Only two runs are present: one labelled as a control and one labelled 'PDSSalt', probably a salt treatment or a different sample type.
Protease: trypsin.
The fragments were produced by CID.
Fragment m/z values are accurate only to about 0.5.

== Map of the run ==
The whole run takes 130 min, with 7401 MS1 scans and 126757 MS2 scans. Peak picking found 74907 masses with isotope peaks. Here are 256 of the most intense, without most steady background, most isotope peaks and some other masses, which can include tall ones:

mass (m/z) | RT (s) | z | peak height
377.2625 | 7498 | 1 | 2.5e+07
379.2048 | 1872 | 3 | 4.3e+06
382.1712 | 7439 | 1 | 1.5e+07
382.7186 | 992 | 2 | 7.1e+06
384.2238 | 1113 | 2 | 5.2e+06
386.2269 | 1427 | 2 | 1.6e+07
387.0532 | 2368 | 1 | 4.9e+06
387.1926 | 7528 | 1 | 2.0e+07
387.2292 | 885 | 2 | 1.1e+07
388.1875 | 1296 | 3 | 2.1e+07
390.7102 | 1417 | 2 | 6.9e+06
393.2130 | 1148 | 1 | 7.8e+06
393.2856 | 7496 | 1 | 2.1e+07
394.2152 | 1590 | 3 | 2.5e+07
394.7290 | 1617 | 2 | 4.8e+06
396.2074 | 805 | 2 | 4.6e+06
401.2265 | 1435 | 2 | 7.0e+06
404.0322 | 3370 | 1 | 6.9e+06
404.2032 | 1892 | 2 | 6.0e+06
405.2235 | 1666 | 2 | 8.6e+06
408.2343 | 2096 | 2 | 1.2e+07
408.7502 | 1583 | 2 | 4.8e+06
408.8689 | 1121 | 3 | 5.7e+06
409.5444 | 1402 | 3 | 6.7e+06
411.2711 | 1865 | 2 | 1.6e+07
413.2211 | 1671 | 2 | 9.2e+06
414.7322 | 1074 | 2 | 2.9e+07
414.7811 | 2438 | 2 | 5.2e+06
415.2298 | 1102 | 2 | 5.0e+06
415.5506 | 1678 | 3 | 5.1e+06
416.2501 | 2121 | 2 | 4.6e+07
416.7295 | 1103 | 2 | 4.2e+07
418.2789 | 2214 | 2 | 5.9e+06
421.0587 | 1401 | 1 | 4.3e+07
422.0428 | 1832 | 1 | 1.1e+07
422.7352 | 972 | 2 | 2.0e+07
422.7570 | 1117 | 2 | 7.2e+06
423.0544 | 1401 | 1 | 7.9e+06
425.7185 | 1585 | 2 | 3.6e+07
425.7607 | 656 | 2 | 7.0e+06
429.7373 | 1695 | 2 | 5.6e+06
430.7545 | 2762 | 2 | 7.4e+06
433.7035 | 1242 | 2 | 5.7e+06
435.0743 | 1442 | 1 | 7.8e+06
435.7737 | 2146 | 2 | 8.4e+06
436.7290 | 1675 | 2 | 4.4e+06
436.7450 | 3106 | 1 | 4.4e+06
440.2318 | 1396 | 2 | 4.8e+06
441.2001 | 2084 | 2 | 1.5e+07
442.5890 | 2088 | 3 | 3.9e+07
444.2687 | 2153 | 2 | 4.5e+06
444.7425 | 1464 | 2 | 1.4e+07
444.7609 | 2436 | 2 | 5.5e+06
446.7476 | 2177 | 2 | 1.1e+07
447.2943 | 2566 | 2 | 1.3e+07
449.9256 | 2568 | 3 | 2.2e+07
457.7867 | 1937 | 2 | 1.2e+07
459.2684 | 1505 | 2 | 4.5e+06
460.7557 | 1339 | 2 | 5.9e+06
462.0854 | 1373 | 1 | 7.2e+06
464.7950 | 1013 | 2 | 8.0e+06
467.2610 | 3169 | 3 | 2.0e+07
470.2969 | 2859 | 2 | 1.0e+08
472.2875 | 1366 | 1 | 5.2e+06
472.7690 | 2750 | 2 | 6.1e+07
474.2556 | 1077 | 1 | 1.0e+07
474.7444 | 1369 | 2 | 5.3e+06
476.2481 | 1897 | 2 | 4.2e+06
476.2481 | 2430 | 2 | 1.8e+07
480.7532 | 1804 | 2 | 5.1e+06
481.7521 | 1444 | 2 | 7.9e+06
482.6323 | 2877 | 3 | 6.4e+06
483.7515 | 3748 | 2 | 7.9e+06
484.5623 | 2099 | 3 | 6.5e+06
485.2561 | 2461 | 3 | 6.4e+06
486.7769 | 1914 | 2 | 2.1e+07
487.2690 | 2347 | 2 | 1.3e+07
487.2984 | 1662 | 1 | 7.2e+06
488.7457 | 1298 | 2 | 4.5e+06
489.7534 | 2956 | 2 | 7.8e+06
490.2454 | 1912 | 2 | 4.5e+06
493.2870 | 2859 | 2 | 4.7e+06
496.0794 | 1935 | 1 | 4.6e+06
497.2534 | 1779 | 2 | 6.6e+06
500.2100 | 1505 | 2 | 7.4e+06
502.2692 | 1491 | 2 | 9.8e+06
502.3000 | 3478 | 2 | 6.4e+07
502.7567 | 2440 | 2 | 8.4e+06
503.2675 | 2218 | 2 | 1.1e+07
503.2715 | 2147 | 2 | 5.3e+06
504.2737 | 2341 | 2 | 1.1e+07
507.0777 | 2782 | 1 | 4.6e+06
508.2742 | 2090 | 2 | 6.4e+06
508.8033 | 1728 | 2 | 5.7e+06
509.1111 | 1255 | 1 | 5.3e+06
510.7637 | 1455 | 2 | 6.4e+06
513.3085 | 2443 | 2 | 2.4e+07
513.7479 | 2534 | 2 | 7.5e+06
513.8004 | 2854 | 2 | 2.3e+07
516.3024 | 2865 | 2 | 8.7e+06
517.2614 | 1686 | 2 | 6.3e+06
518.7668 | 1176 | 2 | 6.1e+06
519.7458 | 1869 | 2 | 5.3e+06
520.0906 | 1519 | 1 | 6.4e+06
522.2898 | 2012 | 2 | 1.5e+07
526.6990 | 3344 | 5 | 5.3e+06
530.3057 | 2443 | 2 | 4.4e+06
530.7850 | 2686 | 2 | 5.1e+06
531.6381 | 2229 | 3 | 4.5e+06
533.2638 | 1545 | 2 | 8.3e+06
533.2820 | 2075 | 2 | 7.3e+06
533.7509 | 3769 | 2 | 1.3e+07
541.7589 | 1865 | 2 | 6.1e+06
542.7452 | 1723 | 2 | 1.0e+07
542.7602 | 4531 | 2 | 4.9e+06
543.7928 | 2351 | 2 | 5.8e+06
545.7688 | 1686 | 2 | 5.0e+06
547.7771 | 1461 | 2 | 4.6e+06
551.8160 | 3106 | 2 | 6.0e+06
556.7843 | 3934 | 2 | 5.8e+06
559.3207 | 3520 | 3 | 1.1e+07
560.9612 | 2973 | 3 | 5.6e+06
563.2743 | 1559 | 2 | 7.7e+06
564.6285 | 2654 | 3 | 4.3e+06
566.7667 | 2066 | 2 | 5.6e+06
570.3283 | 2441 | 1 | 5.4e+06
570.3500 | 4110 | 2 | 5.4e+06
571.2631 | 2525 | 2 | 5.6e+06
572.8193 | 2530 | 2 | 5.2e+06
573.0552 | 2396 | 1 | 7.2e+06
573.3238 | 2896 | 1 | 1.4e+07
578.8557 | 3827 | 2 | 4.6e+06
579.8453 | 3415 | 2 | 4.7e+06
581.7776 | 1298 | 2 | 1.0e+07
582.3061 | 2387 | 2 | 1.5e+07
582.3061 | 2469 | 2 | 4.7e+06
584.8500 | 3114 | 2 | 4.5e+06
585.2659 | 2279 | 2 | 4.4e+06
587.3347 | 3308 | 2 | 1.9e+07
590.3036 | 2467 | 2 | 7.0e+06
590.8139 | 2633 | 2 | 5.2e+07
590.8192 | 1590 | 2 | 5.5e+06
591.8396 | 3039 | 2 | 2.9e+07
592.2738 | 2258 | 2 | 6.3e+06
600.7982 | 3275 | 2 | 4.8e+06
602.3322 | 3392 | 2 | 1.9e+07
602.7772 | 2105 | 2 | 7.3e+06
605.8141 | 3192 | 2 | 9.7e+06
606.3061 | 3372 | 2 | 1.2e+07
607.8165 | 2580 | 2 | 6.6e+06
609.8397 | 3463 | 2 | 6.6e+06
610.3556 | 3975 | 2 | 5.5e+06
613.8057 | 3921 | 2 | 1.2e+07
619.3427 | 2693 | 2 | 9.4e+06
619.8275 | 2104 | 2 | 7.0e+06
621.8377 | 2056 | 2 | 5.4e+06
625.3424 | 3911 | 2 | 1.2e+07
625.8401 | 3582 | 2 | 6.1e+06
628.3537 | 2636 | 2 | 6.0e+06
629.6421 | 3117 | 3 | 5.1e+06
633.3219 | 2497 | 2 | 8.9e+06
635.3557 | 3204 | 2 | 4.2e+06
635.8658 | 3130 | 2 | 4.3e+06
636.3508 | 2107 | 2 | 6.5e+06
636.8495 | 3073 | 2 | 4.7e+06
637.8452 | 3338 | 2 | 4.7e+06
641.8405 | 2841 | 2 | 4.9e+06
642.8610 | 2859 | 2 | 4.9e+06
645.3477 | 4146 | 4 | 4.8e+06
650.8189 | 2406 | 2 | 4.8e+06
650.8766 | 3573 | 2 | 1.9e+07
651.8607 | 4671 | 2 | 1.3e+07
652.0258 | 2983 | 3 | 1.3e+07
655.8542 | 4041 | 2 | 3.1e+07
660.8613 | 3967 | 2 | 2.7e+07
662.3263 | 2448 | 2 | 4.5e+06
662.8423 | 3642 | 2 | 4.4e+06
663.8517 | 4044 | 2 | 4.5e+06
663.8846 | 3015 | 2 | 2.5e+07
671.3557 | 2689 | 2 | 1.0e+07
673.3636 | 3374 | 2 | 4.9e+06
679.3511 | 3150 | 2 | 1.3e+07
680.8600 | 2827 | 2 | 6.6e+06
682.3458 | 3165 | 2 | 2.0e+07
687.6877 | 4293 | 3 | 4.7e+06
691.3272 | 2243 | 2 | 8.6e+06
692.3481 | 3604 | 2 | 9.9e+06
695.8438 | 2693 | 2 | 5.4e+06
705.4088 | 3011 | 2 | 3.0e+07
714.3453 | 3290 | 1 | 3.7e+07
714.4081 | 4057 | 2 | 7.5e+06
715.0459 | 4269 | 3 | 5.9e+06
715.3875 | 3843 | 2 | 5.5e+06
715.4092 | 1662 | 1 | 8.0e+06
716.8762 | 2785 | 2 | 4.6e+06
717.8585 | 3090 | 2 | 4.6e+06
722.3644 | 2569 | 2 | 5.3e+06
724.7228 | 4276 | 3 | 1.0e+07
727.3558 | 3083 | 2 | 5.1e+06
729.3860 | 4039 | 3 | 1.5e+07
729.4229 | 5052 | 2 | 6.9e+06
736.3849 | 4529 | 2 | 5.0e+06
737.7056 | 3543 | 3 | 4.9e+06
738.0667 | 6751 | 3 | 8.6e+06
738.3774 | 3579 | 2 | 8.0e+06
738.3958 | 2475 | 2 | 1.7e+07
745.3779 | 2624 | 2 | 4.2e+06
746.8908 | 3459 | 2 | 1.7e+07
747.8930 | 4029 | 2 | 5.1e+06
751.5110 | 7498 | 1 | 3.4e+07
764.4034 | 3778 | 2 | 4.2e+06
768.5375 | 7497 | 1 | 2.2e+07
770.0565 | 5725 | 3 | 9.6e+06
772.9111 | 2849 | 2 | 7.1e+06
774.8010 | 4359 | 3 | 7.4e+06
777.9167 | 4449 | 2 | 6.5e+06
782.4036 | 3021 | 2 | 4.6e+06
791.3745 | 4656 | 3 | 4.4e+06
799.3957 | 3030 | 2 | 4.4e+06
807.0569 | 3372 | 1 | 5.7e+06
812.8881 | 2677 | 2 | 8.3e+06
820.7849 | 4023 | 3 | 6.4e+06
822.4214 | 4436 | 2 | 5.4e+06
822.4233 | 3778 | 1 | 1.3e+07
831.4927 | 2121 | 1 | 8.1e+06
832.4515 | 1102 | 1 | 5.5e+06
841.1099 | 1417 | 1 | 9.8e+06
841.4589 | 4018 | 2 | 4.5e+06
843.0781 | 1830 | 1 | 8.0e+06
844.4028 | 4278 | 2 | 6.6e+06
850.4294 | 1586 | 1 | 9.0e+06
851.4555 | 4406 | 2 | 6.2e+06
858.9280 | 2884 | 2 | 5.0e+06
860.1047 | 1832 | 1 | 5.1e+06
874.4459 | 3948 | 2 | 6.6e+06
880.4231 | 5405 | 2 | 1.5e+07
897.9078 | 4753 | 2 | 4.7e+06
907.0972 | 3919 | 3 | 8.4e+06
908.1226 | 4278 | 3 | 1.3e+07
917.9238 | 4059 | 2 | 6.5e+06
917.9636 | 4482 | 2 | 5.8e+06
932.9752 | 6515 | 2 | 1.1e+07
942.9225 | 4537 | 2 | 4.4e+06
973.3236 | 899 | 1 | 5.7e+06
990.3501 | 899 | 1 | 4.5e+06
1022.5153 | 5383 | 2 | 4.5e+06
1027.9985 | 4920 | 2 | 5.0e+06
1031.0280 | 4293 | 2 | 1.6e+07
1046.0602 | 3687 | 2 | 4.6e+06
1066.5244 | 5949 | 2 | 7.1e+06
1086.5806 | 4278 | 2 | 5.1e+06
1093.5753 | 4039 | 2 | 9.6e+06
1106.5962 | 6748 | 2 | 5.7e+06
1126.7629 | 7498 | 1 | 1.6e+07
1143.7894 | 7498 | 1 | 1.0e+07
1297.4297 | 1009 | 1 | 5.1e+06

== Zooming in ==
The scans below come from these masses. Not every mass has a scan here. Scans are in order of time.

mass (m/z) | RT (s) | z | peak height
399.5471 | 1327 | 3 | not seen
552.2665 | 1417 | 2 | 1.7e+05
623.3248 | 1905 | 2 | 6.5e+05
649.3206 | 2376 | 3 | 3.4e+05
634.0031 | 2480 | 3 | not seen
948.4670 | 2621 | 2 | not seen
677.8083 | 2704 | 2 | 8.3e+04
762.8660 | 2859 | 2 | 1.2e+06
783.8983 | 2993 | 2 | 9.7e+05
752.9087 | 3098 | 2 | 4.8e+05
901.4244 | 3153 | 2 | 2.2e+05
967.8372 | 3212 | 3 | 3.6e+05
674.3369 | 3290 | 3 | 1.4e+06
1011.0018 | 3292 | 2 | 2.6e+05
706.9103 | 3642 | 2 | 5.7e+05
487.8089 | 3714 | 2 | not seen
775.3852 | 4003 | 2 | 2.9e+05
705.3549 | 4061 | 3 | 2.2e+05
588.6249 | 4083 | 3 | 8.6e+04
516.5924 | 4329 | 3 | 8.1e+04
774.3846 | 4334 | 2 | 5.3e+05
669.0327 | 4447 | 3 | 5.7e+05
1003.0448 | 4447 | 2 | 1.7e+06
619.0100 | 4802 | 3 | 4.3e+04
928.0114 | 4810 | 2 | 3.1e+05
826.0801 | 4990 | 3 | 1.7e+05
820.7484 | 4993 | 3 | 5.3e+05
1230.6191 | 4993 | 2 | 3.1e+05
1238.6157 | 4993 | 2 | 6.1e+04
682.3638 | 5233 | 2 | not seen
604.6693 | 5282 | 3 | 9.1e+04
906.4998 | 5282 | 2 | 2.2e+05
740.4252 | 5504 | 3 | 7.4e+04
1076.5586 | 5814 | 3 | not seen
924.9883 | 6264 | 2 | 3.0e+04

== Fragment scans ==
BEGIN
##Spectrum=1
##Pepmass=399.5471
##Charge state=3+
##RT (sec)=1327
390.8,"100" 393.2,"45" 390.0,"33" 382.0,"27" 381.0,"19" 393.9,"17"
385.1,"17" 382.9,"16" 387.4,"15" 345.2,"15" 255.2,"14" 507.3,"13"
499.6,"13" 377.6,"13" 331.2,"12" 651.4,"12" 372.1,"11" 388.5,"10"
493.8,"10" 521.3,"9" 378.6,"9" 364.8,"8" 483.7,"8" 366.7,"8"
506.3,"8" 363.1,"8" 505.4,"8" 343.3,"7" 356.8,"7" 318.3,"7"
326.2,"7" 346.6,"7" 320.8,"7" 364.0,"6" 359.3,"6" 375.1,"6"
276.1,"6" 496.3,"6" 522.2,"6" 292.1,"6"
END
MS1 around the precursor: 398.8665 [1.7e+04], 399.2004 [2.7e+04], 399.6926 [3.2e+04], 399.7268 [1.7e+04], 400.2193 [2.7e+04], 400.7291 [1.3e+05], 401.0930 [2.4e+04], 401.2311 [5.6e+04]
Candidates: unassigned

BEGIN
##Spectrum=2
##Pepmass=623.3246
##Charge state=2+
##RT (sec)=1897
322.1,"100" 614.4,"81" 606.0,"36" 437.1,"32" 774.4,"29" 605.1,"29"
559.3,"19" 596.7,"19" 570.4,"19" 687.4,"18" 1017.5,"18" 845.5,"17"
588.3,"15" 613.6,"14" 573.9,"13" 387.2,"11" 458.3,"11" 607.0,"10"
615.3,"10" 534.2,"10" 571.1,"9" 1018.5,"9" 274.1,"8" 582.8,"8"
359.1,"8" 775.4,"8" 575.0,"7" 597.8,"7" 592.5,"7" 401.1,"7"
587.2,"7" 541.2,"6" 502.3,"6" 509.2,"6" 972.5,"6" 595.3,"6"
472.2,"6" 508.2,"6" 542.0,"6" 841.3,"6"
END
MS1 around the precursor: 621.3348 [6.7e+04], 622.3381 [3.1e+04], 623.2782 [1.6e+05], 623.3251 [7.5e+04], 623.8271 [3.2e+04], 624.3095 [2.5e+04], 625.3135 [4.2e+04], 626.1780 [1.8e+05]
Candidates:
#1 IDGDASQTAIVR: about even, 50%
#2 IDGDASQTALVR: about even, 50%
Fragment matches, assuming the first:
274.1 → y2
387.2 → y3
401.1 → b4
458.3 → y4
472.2 → b5
509.2 → y10++
541.2 → b6-H2O
559.3 → y5
614.4 → p-H2O++
687.4 → y6
774.4 → y7
775.4 → y7 13C
841.3 → b9-H2O
845.5 → y8
972.5 → b10
1017.5 → y10
1018.5 → y10 13C

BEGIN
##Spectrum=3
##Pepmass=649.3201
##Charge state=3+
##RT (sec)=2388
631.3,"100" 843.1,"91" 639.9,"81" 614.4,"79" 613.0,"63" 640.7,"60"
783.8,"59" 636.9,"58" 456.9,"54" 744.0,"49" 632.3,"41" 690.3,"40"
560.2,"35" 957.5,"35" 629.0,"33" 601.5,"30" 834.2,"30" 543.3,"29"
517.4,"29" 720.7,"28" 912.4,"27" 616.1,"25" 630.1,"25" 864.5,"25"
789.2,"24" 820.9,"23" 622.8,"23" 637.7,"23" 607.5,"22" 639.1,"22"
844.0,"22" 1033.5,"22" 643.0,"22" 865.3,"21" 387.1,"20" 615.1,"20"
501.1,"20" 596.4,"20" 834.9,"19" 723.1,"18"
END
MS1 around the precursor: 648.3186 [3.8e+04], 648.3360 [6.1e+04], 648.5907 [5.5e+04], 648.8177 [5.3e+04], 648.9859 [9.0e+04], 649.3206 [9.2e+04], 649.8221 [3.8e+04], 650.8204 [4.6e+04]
Candidates:
#1 IFAAHPPTPTPAATATEDH selected as M+1: about even, 60%
Fragment matches:
456.9 → y9++
501.1 → y4
517.4 → b10++
601.5 → b12++
636.9 → b13++ or b6
643.0 → p-H2O+++
723.1 → b15++
744.0 → y7
843.1 → y17++
912.4 → y9
1033.5 → b10

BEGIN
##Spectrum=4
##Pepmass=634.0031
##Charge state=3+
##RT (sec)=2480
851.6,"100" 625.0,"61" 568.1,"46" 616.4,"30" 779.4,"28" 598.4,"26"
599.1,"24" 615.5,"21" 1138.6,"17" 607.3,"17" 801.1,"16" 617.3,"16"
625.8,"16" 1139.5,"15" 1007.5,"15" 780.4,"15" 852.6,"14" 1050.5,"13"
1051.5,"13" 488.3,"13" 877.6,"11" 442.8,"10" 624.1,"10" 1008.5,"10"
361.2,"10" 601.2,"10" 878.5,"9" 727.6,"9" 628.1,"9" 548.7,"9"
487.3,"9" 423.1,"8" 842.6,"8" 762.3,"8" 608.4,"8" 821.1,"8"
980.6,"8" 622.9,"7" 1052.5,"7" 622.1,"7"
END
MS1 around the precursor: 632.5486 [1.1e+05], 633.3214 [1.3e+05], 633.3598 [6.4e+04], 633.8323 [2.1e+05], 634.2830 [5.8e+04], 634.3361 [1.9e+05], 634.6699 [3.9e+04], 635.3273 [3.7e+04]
Candidates:
#1 VVTFDKNPDNHPYLLK: highly likely, 90%
Fragment matches:
548.7 → y9++
568.1 → y14+++
601.2 → y15+++
615.5 → y5-H2O
616.4 → y5-NH3
617.3 → y5-NH3 13C
628.1 → p-H2O+++
727.6 → y12++
801.1 → y13++
821.1 → b14++
842.6 → y14-H2O++
851.6 → y14++
877.6 → b15++

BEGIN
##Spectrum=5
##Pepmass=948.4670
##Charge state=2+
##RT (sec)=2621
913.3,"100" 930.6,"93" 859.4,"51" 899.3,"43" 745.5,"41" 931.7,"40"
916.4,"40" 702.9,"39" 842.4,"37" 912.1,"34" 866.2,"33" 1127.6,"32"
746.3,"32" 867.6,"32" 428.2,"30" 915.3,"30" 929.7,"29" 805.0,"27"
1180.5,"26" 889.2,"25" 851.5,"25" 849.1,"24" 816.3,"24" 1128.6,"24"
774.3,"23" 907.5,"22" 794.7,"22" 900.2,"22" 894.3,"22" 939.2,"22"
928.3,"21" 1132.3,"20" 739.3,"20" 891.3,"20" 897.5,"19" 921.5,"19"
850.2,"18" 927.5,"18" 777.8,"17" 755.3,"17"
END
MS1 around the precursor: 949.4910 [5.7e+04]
Candidates:
#1 VSSYGFQPGGAAPVSSTQR: about even, 60%
Fragment matches:
774.3 → y7
866.2 → b8
899.3 → y18++ or y9-NH3
916.4 → y9
939.2 → p-H2O++
1127.6 → y12
1128.6 → y12 13C

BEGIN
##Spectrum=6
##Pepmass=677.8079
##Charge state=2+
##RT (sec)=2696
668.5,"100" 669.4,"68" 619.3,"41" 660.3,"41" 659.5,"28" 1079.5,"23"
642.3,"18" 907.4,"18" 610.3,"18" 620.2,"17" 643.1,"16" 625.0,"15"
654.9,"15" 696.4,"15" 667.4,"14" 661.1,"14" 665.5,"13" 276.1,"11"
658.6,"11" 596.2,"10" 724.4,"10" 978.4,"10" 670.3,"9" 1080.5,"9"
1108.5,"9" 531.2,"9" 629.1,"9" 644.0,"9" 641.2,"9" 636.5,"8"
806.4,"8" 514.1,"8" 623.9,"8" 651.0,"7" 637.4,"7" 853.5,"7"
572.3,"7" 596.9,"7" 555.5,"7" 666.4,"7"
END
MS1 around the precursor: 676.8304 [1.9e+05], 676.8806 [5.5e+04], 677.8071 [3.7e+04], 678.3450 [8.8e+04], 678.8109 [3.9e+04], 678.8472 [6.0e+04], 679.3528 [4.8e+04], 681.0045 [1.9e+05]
Candidates:
#1 FQTATYC[Carbamidomethyl]HVEV: almost certain, 99%
Fragment matches:
276.1 → b2
531.2 → b5-H2O
619.3 → b10++
668.5 → p-H2O++
806.4 → y6
907.4 → y7
978.4 → y8
1079.5 → y9
1080.5 → y9 13C
1108.5 → b9

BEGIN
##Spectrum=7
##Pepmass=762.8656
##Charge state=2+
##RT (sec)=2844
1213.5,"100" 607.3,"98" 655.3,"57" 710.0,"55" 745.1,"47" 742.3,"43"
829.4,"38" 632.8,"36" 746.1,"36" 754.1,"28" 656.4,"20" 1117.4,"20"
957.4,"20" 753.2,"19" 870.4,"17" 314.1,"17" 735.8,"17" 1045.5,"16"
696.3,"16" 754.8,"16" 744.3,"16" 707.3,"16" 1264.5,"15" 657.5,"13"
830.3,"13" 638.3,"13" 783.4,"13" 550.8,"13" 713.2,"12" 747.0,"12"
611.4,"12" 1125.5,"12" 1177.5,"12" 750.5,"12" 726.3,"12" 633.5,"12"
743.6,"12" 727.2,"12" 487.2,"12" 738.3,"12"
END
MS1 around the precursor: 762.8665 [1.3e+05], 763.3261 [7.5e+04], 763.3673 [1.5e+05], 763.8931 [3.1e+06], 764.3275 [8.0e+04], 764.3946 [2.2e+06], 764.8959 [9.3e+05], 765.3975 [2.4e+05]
Candidates:
#1 FLFC[Carbamidomethyl]QSSPASGPAR: almost certain, 99%
Fragment matches:
487.2 → y5
632.8 → y12++
638.3 → y7-NH3
655.3 → y7
656.4 → y7 13C
696.3 → b5
742.3 → y8
754.1 → p-H2O++
783.4 → b6
829.4 → y9
830.3 → y9 13C
870.4 → b7
957.4 → y10
1117.4 → y11
1125.5 → b10
1264.5 → y12

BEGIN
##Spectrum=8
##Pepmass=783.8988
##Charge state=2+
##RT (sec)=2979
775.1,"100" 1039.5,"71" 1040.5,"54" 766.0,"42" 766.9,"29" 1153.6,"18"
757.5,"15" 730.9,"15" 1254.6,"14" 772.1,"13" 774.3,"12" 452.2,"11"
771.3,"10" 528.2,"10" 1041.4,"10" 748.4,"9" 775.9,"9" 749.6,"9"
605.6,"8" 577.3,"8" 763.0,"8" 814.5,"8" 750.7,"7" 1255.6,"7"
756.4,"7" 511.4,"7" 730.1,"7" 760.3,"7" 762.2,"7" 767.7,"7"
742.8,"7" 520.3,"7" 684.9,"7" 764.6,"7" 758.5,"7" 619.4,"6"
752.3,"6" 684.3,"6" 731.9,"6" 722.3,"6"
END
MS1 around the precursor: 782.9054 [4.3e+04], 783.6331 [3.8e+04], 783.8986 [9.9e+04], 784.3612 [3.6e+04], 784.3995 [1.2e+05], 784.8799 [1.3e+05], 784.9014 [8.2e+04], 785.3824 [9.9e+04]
Candidates:
#1 QAITNPQNTFFGTK: highly likely, 90%
Fragment matches:
452.2 → y4
520.3 → y9++
528.2 → b5
577.3 → y10++
684.3 → y12++
775.1 → p-H2O++
814.5 → y7
1039.5 → y9
1040.5 → y9 13C
1153.6 → y10
1254.6 → y11
1255.6 → y11 13C

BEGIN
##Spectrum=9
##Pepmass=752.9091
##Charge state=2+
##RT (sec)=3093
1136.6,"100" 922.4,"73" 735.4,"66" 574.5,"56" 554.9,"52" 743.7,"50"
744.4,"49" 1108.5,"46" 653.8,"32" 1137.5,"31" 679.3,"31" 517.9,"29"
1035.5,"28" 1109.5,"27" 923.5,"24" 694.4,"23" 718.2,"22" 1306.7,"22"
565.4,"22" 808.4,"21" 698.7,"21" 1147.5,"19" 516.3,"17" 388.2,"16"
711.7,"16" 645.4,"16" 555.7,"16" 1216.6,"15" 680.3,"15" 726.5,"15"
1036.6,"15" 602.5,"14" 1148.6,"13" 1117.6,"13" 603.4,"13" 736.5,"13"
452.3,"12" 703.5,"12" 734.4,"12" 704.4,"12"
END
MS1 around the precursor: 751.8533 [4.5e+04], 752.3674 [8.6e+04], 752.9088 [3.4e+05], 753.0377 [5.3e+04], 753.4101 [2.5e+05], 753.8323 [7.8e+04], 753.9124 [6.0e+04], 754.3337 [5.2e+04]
Candidates:
#1 VVGITINEYQVNR: almost certain, 99%
Fragment matches:
388.2 → y3
452.3 → b5-H2O
516.3 → y4
565.4 → b6-H2O
653.8 → y11++
679.3 → y5
680.3 → y5 13C
694.4 → y12-H2O++
703.5 → y12++
743.7 → p-H2O++
808.4 → y6
922.4 → y7
923.5 → y7 13C
1035.5 → y8
1036.6 → y8 13C
1117.6 → b10
1136.6 → y9
1137.5 → y9 13C
1216.6 → b11
1306.7 → y11

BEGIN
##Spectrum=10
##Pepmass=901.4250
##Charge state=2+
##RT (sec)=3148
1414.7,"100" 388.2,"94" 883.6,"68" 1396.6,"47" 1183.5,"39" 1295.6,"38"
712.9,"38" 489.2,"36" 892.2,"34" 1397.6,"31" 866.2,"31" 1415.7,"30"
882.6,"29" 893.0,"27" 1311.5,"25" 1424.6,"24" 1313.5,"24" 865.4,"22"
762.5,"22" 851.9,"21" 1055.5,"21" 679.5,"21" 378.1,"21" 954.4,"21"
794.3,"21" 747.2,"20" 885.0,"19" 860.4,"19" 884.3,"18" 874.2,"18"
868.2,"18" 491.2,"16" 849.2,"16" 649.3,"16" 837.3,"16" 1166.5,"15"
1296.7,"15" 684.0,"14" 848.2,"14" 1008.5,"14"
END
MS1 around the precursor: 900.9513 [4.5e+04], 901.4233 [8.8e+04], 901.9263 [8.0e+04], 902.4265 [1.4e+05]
Candidates:
#1 DYVLQQTC[Carbamidomethyl]GTFTPGSK: almost certain, 99%
Fragment matches:
378.1 → b3
388.2 → y4
489.2 → y5
491.2 → b4
712.9 → y13++
762.5 → y14++
794.3 → y8
848.2 → b7
892.2 → p-H2O++
954.4 → y9
1008.5 → b8
1055.5 → y10
1166.5 → b10
1183.5 → y11
1295.6 → b11-H2O
1296.7 → b11-H2O 13C
1311.5 → y12
1313.5 → b11
1396.6 → b12-H2O
1397.6 → b12-H2O 13C
1414.7 → b12
1415.7 → b12 13C
1424.6 → y13

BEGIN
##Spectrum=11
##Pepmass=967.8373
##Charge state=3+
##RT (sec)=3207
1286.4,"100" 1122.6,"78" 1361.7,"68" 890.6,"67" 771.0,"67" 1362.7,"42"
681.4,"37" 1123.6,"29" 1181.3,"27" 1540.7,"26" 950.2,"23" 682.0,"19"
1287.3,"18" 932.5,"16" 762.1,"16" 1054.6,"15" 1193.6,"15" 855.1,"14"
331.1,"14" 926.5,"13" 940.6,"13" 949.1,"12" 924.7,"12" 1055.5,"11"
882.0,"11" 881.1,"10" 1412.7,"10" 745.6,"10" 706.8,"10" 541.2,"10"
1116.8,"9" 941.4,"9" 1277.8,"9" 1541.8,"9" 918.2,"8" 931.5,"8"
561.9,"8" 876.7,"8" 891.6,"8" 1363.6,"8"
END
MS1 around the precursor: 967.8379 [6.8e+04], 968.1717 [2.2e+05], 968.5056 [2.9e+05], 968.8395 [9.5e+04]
Candidates:
#1 NPDEKPIFIETQQPAAPVQQEPIPSK: highly likely, 90%
Fragment matches:
331.1 → y3
541.2 → y5
561.9 → y10++
681.4 → y13++ or b6
706.8 → b12++
745.6 → y14++
762.1 → b13-H2O++
771.0 → b13++
855.1 → b15++
890.6 → b16++
924.7 → y17++
926.5 → y8
1054.6 → b9 or y19++
1116.8 → b20++
1122.6 → y10
1123.6 → y10 13C
1181.3 → b21++
1193.6 → y11
1286.4 → b23++
1361.7 → y13
1362.7 → y13 13C
1412.7 → b12
1540.7 → b13
1541.8 → b13 13C

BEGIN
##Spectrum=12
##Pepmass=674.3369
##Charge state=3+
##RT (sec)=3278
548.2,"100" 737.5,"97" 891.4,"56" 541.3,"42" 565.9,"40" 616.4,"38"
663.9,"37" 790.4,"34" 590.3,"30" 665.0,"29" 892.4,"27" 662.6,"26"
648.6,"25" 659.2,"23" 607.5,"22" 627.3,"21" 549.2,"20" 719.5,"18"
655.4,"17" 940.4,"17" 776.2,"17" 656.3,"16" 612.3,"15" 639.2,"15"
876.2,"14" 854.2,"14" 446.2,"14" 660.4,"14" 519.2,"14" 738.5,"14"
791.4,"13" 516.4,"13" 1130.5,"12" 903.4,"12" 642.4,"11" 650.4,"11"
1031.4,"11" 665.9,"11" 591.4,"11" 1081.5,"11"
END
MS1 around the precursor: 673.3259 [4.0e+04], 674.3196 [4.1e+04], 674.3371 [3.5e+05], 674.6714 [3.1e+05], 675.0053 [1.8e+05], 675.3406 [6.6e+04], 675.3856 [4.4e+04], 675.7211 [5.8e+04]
Candidates:
#1 ADQFKPSEQVTLEPFER: highly likely, 90%
Fragment matches:
446.2 → y7++
516.4 → b9++
548.2 → y4
549.2 → y4 13C
565.9 → b10++
590.3 → b5
591.4 → b5 13C
607.5 → b11-H2O++
616.4 → b11++
663.9 → b12-H2O++
737.5 → b13++
790.4 → y6
791.4 → y6 13C
854.2 → y14++
891.4 → y7
892.4 → y7 13C
903.4 → b8
1031.4 → b9
1130.5 → b10

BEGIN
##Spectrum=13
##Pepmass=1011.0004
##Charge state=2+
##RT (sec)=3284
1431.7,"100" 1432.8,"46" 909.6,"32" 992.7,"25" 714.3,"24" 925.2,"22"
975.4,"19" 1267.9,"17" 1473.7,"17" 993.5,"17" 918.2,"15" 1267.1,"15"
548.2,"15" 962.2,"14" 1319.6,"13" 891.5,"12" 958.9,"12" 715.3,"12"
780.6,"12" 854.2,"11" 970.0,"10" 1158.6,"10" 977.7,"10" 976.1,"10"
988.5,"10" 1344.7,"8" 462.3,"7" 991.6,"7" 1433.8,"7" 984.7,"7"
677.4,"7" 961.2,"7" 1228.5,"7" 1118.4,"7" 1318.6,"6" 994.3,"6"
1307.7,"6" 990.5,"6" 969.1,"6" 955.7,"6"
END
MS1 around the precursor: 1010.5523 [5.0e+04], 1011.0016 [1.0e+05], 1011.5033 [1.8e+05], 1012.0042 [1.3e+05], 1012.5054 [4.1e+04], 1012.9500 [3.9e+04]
The same neutral mass as scan 12, at another charge and at about the same time. Recurring here: scan 12's y4, y7 and y14++.
Candidates:
#1 ADQFKPSEQVTLEPFER: almost certain, 99%
Fragment matches:
462.3 → b4
548.2 → y4
677.4 → y5
780.6 → y13++
854.2 → y14++
891.5 → y7
918.2 → y15++
975.4 → y16++
990.5 → y8
1118.4 → y9
1344.7 → b12
1431.7 → y12
1432.8 → y12 13C
1473.7 → b13

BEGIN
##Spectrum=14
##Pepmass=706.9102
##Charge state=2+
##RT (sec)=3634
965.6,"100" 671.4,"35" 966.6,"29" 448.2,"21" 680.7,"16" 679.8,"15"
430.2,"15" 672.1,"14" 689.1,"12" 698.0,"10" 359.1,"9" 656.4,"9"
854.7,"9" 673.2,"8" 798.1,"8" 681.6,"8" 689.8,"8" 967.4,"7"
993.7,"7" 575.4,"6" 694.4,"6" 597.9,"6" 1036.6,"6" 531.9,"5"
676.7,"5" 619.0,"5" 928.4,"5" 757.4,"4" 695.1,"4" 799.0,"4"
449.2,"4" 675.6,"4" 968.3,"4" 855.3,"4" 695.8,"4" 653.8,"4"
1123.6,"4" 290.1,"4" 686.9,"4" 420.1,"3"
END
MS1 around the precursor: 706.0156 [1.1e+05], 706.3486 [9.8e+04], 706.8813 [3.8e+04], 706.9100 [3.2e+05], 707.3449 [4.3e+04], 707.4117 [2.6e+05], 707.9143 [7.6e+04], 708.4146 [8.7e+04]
Candidates:
#1 AFASAPVIPIAVEK: almost certain, 99%
Fragment matches:
290.1 → b3
359.1 → b4-H2O
420.1 → a5
430.2 → b5-H2O
448.2 → b5
449.2 → b5 13C
597.9 → y12++
656.4 → y6
671.4 → y13++
698.0 → p-H2O++
757.4 → b8
965.6 → y9
966.6 → y9 13C
1036.6 → y10
1123.6 → y11

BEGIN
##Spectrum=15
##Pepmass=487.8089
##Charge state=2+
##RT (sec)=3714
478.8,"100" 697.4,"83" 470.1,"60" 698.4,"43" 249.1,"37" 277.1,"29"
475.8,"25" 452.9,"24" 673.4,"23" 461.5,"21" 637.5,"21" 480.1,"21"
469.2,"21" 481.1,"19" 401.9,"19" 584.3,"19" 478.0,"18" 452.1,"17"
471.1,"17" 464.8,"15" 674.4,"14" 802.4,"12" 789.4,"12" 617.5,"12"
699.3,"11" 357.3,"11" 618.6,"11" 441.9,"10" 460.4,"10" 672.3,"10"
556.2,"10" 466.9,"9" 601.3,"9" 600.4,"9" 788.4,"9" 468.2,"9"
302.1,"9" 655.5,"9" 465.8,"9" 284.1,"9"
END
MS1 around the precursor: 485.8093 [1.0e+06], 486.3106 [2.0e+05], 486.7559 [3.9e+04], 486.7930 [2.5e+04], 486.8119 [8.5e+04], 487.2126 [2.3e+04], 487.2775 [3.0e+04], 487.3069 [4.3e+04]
Candidates:
#1 YLLNLPIK selected as M+1: almost certain, 98%
Fragment matches:
249.1 → a2
277.1 → b2
357.3 → y3
470.1 → y4
471.1 → y4 13C
584.3 → y5
617.5 → b5
697.4 → y6
698.4 → y6 13C

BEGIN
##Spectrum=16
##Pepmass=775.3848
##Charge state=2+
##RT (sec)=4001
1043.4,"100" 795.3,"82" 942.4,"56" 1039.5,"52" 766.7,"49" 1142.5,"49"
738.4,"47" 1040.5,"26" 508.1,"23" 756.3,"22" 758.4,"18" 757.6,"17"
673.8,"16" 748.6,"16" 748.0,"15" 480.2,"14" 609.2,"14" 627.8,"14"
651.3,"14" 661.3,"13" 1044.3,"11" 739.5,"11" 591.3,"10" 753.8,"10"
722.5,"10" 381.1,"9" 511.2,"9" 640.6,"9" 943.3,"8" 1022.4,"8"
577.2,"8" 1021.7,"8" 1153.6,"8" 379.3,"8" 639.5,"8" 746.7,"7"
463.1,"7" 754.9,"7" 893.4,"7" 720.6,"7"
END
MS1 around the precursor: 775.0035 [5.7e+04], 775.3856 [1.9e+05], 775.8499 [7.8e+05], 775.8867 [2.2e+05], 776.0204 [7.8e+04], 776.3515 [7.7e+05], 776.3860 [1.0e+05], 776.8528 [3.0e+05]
Relative to scan 8, the neutral mass is about 17.03 Da lighter. Shared peaks include that scan's y9, y10 and y10++. Shifted by that mass: scan 8's b5 to 511.2.
Candidates:
#1 [Gln->pyro-Glu]-QAITNPQNTFFGTK: highly likely, 90%
Fragment matches:
379.3 → b4-H2O
511.2 → b5
577.2 → y10++
591.3 → b6-NH3
627.8 → y11++
766.7 → p-H2O++
942.4 → y8
943.3 → y8 13C
1022.4 → y9-NH3
1039.5 → y9
1040.5 → y9 13C
1153.6 → y10

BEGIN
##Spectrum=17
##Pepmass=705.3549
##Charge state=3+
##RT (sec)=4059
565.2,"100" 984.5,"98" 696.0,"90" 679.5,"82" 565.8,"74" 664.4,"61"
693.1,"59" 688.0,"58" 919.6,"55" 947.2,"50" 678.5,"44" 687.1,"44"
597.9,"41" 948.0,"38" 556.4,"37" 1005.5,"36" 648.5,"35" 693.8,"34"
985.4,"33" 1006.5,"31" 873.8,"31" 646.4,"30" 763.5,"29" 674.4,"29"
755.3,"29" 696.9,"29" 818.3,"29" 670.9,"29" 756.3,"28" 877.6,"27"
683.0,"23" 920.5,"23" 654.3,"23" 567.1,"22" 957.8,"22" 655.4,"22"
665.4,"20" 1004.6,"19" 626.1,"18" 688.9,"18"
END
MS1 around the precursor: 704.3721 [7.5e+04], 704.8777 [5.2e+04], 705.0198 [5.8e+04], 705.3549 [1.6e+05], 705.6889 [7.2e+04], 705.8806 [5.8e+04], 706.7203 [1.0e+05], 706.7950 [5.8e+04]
Candidates:
#1 GYFDKEPFPLTSNDLIEK selected as M+1: more likely than not, 75%
Fragment matches:
565.2 → y10++
597.9 → b10++
648.5 → b11++
683.0 → b12-H2O++
818.3 → y7
873.8 → y15++
919.6 → y8 or b16++
947.2 → y16++
984.5 → b8
985.4 → b8 13C

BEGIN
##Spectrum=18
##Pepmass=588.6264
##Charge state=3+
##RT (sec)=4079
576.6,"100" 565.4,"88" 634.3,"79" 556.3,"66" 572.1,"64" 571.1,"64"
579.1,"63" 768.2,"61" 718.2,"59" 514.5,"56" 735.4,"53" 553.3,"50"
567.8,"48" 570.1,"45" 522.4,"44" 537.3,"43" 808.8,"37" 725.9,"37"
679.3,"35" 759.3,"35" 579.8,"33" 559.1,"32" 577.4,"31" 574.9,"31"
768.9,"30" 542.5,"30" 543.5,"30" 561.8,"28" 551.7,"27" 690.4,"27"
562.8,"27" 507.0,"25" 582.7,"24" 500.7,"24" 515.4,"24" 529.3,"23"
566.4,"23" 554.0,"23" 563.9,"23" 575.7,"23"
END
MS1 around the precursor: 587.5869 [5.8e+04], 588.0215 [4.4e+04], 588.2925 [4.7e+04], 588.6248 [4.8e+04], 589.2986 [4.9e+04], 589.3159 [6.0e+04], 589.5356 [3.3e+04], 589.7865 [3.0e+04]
Candidates:
#1 THVDILSDFTPDFGAK selected as M+1: more likely than not, 65%
Fragment matches:
537.3 → y5
565.4 → b10++
634.3 → y6
679.3 → b6
735.4 → y7

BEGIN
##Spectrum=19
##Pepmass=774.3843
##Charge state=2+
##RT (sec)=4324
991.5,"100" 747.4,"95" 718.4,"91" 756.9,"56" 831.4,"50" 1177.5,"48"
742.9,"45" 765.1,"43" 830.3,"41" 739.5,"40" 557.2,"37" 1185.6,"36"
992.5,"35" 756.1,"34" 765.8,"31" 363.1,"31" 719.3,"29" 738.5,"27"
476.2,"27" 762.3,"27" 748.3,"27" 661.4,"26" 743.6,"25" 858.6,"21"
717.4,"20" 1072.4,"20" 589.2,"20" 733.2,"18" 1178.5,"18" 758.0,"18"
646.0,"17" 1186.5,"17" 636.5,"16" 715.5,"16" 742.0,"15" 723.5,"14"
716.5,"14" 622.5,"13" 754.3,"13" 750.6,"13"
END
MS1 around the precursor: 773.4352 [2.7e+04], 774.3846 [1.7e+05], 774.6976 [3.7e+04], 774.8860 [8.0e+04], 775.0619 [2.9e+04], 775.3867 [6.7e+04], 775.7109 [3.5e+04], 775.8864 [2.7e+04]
Candidates:
#1 ADALWC[Carbamidomethyl]LGNALTSR: almost certain, 99%
Fragment matches:
363.1 → y3
476.2 → y4
557.2 → b5
589.2 → y10++
646.0 → y11++
661.4 → y6
717.4 → b6
718.4 → y7
719.3 → y7 13C
765.1 → p-H2O++
830.3 → b7
831.4 → y8
991.5 → y9
992.5 → y9 13C
1072.4 → b10
1177.5 → y10
1178.5 → y10 13C
1185.6 → b11
1186.5 → b11 13C

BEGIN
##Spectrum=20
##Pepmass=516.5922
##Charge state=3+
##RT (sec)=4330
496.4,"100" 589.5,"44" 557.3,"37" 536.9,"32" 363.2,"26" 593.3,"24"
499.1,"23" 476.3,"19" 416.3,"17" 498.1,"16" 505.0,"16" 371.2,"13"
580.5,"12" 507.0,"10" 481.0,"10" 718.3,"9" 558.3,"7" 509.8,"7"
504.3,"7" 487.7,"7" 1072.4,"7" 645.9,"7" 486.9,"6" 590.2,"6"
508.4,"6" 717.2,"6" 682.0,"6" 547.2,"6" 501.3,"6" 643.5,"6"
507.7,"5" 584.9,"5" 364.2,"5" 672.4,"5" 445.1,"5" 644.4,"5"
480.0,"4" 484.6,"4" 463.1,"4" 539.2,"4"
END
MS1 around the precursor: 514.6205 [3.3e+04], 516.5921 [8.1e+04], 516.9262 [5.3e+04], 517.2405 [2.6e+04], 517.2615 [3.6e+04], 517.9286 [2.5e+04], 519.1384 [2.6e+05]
Same neutral mass as scan 19, in a different charge state and at about the same time. Shared peaks include scan 19's b5, b6, b10, y3, y4, y7, y10++ and y11++.
Candidates:
#1 ADALWC[Carbamidomethyl]LGNALTSR: almost certain, 99%
Fragment matches:
363.2 → y3
364.2 → y3 13C
371.2 → b4
416.3 → y8++
476.3 → y4
496.4 → y9++
501.3 → b9++
536.9 → b10++
539.2 → b5-H2O
547.2 → y5
557.3 → b5
558.3 → b5 13C
580.5 → y10-H2O++
589.5 → y10++
593.3 → b11++
645.9 → y11++
672.4 → y12-H2O++
717.2 → b6
718.3 → y7
1072.4 → b10

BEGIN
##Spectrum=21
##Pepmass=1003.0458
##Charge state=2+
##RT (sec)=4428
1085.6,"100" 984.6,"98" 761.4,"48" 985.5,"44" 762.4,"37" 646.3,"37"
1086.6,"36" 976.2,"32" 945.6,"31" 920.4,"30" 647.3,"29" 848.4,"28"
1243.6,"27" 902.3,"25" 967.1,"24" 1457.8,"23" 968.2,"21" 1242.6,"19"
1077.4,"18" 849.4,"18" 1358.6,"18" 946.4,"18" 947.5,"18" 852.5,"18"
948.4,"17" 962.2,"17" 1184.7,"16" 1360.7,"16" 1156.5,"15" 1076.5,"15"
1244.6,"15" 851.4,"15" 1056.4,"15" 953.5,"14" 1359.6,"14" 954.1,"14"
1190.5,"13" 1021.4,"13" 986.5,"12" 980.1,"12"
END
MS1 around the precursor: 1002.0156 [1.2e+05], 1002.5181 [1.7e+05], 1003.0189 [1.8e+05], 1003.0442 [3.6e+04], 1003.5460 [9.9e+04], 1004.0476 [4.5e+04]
Candidates:
#1 FIASEGDTVTPGTIVAIVSK: about even, 60%
Fragment matches:
902.3 → b9-H2O
920.4 → b9
984.6 → y10
985.5 → y10 13C
1021.4 → b10
1085.6 → y11
1086.6 → y11 13C
1184.7 → y12
1457.8 → y15

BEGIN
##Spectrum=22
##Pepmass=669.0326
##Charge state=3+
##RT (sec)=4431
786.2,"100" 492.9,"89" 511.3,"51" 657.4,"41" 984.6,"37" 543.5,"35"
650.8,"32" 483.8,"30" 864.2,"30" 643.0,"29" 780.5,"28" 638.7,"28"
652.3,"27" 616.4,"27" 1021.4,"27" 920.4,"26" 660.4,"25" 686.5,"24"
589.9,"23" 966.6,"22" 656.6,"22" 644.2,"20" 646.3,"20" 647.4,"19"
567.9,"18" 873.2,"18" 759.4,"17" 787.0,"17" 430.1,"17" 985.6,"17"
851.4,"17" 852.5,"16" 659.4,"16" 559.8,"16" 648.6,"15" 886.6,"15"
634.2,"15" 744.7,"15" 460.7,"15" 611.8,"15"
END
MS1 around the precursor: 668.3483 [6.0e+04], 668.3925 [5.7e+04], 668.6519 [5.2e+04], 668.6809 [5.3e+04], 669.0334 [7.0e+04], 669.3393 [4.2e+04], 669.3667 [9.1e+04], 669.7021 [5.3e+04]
Candidates:
#1 FIASEGDTVTPGTIVAIVSK: highly likely, 90%
Fragment matches:
492.9 → y10++
511.3 → b10++
543.5 → y11++
559.8 → b11++
616.4 → y6
638.7 → b13++
686.5 → b14-H2O++
780.5 → b16++
873.2 → y18++
886.6 → b18++
920.4 → b9
984.6 → y10
985.6 → y10 13C
1021.4 → b10

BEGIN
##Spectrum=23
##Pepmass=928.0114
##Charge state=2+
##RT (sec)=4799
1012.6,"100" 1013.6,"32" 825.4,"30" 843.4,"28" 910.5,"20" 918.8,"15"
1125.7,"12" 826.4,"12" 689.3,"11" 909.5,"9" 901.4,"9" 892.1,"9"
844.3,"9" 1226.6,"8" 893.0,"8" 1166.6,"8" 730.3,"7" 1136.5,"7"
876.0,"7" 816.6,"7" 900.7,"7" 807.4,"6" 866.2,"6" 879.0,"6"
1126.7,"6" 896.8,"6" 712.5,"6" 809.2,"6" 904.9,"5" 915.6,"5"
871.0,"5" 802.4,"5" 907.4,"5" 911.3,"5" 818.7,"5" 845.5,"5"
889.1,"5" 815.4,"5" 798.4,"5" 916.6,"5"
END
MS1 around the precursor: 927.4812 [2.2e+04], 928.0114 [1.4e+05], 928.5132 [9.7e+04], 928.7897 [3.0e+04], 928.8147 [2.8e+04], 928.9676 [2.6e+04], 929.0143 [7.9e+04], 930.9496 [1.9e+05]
Candidates:
#1 GLLTDETLPLLNESALR: highly likely, 90%
Fragment matches:
689.3 → y6
730.3 → b7
802.4 → y7
815.4 → a8
825.4 → b8-H2O
826.4 → b8-H2O 13C
843.4 → b8
844.3 → b8 13C
915.6 → y8
918.8 → p-H2O++
1012.6 → y9
1013.6 → y9 13C
1125.7 → y10
1126.7 → y10 13C
1166.6 → b11
1226.6 → y11

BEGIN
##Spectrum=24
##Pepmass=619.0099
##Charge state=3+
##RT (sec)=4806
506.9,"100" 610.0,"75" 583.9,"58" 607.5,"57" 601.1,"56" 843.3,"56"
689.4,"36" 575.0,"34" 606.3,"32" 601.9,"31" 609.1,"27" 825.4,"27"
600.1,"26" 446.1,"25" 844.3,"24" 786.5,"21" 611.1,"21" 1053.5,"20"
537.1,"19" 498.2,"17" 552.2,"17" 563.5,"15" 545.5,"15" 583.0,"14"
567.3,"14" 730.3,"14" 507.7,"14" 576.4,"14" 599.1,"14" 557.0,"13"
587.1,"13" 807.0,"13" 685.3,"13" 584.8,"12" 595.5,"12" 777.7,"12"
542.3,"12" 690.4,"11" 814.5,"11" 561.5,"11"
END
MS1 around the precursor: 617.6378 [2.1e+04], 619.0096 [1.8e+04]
Same neutral mass as scan 23, in a different charge state and at about the same time. Shared peaks include scan 23's b7, b8 and y6.
Candidates:
#1 GLLTDETLPLLNESALR: highly likely, 90%
Fragment matches:
446.1 → y4
506.9 → y9++
563.5 → y10++
575.0 → b11-H2O++ or y5
583.9 → b11++
689.4 → y6
690.4 → y6 13C
730.3 → b7
786.5 → y14++
843.3 → b8
844.3 → b8 13C
1053.5 → b10

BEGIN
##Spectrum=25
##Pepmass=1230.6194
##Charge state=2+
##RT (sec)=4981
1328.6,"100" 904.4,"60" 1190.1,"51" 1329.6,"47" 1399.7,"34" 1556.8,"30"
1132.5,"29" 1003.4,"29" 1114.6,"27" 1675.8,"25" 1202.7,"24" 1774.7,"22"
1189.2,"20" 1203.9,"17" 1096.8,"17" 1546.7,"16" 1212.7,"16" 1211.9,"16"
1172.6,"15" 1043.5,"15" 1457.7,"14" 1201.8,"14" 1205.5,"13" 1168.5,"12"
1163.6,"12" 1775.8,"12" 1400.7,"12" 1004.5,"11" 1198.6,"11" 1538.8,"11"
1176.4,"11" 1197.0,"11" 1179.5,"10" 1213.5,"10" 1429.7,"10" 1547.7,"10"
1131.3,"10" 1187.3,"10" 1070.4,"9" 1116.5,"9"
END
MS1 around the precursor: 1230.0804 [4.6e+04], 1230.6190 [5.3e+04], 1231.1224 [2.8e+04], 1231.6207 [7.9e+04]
Candidates:
#1 LGSEVTVVEFAPDIVPSMDGEIR: highly likely, 90%
Fragment matches:
904.4 → y8
1003.4 → y9
1004.5 → y9 13C
1043.5 → b10-H2O
1114.6 → b11-H2O
1116.5 → y10
1132.5 → b11
1328.6 → y12
1329.6 → y12 13C
1399.7 → y13
1400.7 → y13 13C
1429.7 → a14
1457.7 → b14
1538.8 → b15-H2O
1546.7 → y14
1547.7 → y14 13C
1556.8 → b15
1675.8 → y15
1774.7 → y16
1775.8 → y16 13C

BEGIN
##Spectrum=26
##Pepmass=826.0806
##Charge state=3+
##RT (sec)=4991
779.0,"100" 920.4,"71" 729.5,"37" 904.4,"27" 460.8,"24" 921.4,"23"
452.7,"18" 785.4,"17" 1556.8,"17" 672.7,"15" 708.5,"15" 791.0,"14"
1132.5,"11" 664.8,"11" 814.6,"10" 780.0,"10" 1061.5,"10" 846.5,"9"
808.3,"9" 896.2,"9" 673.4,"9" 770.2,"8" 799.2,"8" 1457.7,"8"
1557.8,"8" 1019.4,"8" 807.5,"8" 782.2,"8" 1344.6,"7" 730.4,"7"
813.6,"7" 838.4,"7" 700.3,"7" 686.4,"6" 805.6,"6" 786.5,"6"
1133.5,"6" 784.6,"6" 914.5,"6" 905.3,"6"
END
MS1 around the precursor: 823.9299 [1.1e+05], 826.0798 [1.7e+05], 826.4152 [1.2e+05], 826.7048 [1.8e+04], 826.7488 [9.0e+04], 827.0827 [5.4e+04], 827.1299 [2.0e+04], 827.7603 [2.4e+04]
Against scan 25, the neutral mass is about 16.00 Da heavier. The peaks in common include scan 25's b14 and b15. Shifted by that mass: that scan's y8 to 920.4, y9 to 1019.4.
Candidates:
#1 LGSEVTVVEFAPDIVPSM[Oxidation]DGEIR: highly likely, 90%
Fragment matches:
460.8 → y8++
672.7 → y12++ or b13++
686.4 → b7
708.5 → y13++
729.5 → b14++
770.2 → b15-H2O++
779.0 → b15++
782.2 → y14++
785.4 → b8
786.5 → b8 13C
846.5 → y15++
896.2 → y16++
914.5 → b9
920.4 → y8
921.4 → y8 13C
1019.4 → y9
1061.5 → b10
1132.5 → y10 or b11
1457.7 → b14
1556.8 → b15
1557.8 → b15 13C

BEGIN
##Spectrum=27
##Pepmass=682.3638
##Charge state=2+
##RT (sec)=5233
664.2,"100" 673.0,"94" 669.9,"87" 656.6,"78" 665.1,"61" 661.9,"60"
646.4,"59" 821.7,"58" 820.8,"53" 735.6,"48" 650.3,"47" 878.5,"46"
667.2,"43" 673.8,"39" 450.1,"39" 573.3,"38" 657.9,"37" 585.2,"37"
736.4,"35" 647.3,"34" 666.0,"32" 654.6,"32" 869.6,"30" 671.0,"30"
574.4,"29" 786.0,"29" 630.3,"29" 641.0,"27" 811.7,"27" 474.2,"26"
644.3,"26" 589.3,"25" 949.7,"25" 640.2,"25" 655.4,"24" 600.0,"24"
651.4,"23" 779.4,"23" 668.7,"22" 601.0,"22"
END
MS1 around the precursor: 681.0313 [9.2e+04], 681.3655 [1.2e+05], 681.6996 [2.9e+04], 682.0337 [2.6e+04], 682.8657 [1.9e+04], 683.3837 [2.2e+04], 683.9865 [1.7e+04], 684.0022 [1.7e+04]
Candidates:
#1 SVLDAVESIFQR: almost certain, 99%
Fragment matches:
450.1 → y3
585.2 → b6
589.3 → y10++
650.3 → y5
651.4 → y5 13C
673.0 → p-H2O++
779.4 → y6
878.5 → y7

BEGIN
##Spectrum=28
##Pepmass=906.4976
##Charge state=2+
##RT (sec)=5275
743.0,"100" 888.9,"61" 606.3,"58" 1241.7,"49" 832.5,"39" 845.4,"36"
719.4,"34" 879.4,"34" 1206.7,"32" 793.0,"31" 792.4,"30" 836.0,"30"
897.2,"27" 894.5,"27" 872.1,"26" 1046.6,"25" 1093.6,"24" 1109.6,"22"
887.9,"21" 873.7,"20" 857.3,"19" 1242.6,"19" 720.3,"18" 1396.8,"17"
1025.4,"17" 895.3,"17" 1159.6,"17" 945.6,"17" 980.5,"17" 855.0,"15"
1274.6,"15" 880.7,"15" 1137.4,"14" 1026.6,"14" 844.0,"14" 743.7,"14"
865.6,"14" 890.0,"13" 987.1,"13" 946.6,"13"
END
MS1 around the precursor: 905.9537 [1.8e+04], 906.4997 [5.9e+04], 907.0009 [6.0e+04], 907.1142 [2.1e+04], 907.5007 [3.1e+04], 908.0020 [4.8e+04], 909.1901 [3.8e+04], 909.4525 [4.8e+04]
Candidates:
#1 LDVPIDLTLLLNQC[Carbamidomethyl]GK: almost certain, 99%
Fragment matches:
606.3 → y5
719.4 → y6
720.3 → y6 13C
743.0 → y13++
792.4 → y14++
832.5 → y7
945.6 → y8
946.6 → y8 13C
980.5 → b9
1046.6 → y9
1093.6 → b10
1159.6 → y10
1206.7 → b11
1274.6 → y11

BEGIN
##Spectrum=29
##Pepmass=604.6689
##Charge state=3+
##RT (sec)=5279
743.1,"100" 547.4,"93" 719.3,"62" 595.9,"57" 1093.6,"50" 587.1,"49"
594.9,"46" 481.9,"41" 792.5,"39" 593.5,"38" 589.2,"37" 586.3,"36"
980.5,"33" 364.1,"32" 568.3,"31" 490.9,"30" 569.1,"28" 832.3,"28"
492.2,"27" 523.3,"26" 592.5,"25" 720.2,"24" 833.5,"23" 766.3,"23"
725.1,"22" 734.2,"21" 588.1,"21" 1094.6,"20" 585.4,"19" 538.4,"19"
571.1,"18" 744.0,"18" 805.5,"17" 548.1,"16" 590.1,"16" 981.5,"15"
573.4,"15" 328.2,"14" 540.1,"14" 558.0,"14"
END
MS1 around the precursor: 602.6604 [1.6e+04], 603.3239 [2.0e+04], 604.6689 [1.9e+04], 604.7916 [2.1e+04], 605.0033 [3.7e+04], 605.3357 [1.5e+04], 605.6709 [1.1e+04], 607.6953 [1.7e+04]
The same neutral mass as scan 28, at another charge and at about the same time. Recurring here: scan 28's b9, b10, y6, y7, y13++ and y14++.
Candidates:
#1 LDVPIDLTLLLNQC[Carbamidomethyl]GK: almost certain, 99%
Fragment matches:
328.2 → b3
364.1 → y3
481.9 → b9-H2O++
490.9 → b9++
492.2 → y4
538.4 → b10-H2O++ or b5
547.4 → b10++
589.2 → y5-NH3
590.1 → y5-NH3 13C
594.9 → b11-H2O++
719.3 → y6
720.2 → y6 13C
725.1 → b13++
743.1 → y13++
766.3 → b7
792.5 → y14++
832.3 → y7
980.5 → b9
981.5 → b9 13C
1093.6 → b10
1094.6 → b10 13C

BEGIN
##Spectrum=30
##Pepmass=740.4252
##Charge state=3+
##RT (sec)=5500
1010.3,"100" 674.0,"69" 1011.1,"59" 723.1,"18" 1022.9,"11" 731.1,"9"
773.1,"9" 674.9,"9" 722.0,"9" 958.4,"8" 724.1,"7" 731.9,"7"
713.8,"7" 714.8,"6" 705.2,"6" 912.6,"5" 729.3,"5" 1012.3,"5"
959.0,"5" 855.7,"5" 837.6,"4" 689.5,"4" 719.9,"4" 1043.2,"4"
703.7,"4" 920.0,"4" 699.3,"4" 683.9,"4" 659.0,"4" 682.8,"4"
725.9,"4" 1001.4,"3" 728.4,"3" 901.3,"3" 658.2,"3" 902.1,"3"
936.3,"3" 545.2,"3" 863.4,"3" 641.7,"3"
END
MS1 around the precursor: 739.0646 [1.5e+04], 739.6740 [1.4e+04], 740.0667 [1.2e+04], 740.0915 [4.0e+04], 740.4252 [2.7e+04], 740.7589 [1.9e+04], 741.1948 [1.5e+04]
Candidates:
#1 AQPVLLPHLLLSYVEQLER selected as M+1: almost certain, 98%
Fragment matches:
545.2 → y4
674.0 → y5
674.9 → y5 13C
723.1 → b13++
773.1 → y6
901.3 → b16++
936.3 → y7
1010.3 → y17++

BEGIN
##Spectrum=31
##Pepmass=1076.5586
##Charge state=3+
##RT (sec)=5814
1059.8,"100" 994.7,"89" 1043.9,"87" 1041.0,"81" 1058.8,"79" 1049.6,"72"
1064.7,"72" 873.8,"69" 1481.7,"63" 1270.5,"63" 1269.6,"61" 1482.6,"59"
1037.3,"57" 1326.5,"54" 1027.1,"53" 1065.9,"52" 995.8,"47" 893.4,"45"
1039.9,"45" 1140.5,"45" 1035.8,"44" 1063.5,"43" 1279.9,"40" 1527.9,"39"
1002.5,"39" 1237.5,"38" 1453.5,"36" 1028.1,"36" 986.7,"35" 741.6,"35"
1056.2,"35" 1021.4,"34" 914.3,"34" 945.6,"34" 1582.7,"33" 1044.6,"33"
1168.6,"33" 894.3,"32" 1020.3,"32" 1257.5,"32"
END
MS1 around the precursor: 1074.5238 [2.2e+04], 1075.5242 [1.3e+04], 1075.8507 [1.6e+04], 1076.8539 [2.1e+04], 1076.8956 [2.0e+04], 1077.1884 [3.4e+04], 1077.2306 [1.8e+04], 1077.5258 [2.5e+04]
Candidates:
#1 ALFDELPGPHLVLEITPFPVGTLTESDYR selected as M+1: highly likely, 90%
Fragment matches:
873.8 → b16++
1043.9 → b19++
1140.5 → y10
1237.5 → y11
1269.6 → y23++
1279.9 → b24++
1326.5 → y24++
1481.7 → y13
1482.6 → y13 13C
1582.7 → y14

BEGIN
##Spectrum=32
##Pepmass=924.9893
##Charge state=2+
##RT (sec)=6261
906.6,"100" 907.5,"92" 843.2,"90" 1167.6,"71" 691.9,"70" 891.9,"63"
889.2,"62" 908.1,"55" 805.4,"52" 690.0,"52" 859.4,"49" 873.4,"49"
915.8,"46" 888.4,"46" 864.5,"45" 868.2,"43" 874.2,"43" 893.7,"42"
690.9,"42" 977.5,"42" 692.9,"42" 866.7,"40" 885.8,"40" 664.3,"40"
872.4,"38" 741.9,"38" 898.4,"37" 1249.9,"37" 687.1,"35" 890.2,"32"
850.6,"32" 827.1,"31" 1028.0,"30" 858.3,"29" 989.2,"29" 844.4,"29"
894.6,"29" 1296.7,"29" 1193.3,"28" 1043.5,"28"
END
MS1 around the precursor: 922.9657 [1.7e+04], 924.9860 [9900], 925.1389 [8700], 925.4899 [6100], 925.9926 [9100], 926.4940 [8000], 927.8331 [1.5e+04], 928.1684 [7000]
Candidates:
#1 DGVTATDLVLTVTQM[Oxidation]LR: about even, 60%
Fragment matches:
664.3 → y5
858.3 → y16-H2O++
864.5 → y7
872.4 → b9
915.8 → p-H2O++
977.5 → y8

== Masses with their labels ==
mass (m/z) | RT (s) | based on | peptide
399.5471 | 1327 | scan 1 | no label
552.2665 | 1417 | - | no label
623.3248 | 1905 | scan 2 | IDGDASQTAIVR (I or L uncertain)
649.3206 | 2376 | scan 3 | IFAAHPPTPTPAATATEDH selected as M+1 (uncertain)
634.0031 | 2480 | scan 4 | VVTFDKNPDNHPYLLK
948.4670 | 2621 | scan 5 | VSSYGFQPGGAAPVSSTQR (uncertain)
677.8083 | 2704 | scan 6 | FQTATYC[Carbamidomethyl]HVEV
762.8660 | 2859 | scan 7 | FLFC[Carbamidomethyl]QSSPASGPAR
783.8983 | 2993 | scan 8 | QAITNPQNTFFGTK
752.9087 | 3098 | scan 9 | VVGITINEYQVNR
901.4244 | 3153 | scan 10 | DYVLQQTC[Carbamidomethyl]GTFTPGSK
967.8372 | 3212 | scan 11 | NPDEKPIFIETQQPAAPVQQEPIPSK
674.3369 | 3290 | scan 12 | ADQFKPSEQVTLEPFER
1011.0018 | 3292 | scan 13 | ADQFKPSEQVTLEPFER
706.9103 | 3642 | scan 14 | AFASAPVIPIAVEK
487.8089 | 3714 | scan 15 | YLLNLPIK selected as M+1
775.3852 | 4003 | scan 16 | [Gln->pyro-Glu]-QAITNPQNTFFGTK
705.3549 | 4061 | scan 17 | GYFDKEPFPLTSNDLIEK selected as M+1 (uncertain)
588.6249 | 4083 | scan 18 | THVDILSDFTPDFGAK selected as M+1 (uncertain)
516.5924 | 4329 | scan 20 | ADALWC[Carbamidomethyl]LGNALTSR
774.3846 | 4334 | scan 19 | ADALWC[Carbamidomethyl]LGNALTSR
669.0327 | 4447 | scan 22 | FIASEGDTVTPGTIVAIVSK
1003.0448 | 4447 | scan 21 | FIASEGDTVTPGTIVAIVSK (uncertain)
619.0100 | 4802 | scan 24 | GLLTDETLPLLNESALR
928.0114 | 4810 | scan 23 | GLLTDETLPLLNESALR
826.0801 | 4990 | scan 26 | LGSEVTVVEFAPDIVPSM[Oxidation]DGEIR
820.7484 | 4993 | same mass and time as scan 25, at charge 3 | LGSEVTVVEFAPDIVPSMDGEIR
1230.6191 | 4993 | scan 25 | LGSEVTVVEFAPDIVPSMDGEIR
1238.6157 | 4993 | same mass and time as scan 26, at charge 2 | LGSEVTVVEFAPDIVPSM[Oxidation]DGEIR
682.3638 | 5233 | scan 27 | SVLDAVESIFQR
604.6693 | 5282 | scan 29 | LDVPIDLTLLLNQC[Carbamidomethyl]GK
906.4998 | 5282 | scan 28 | LDVPIDLTLLLNQC[Carbamidomethyl]GK
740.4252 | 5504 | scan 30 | AQPVLLPHLLLSYVEQLER selected as M+1
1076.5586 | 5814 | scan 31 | ALFDELPGPHLVLEITPFPVGTLTESDYR selected as M+1
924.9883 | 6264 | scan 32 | DGVTATDLVLTVTQM[Oxidation]LR (uncertain)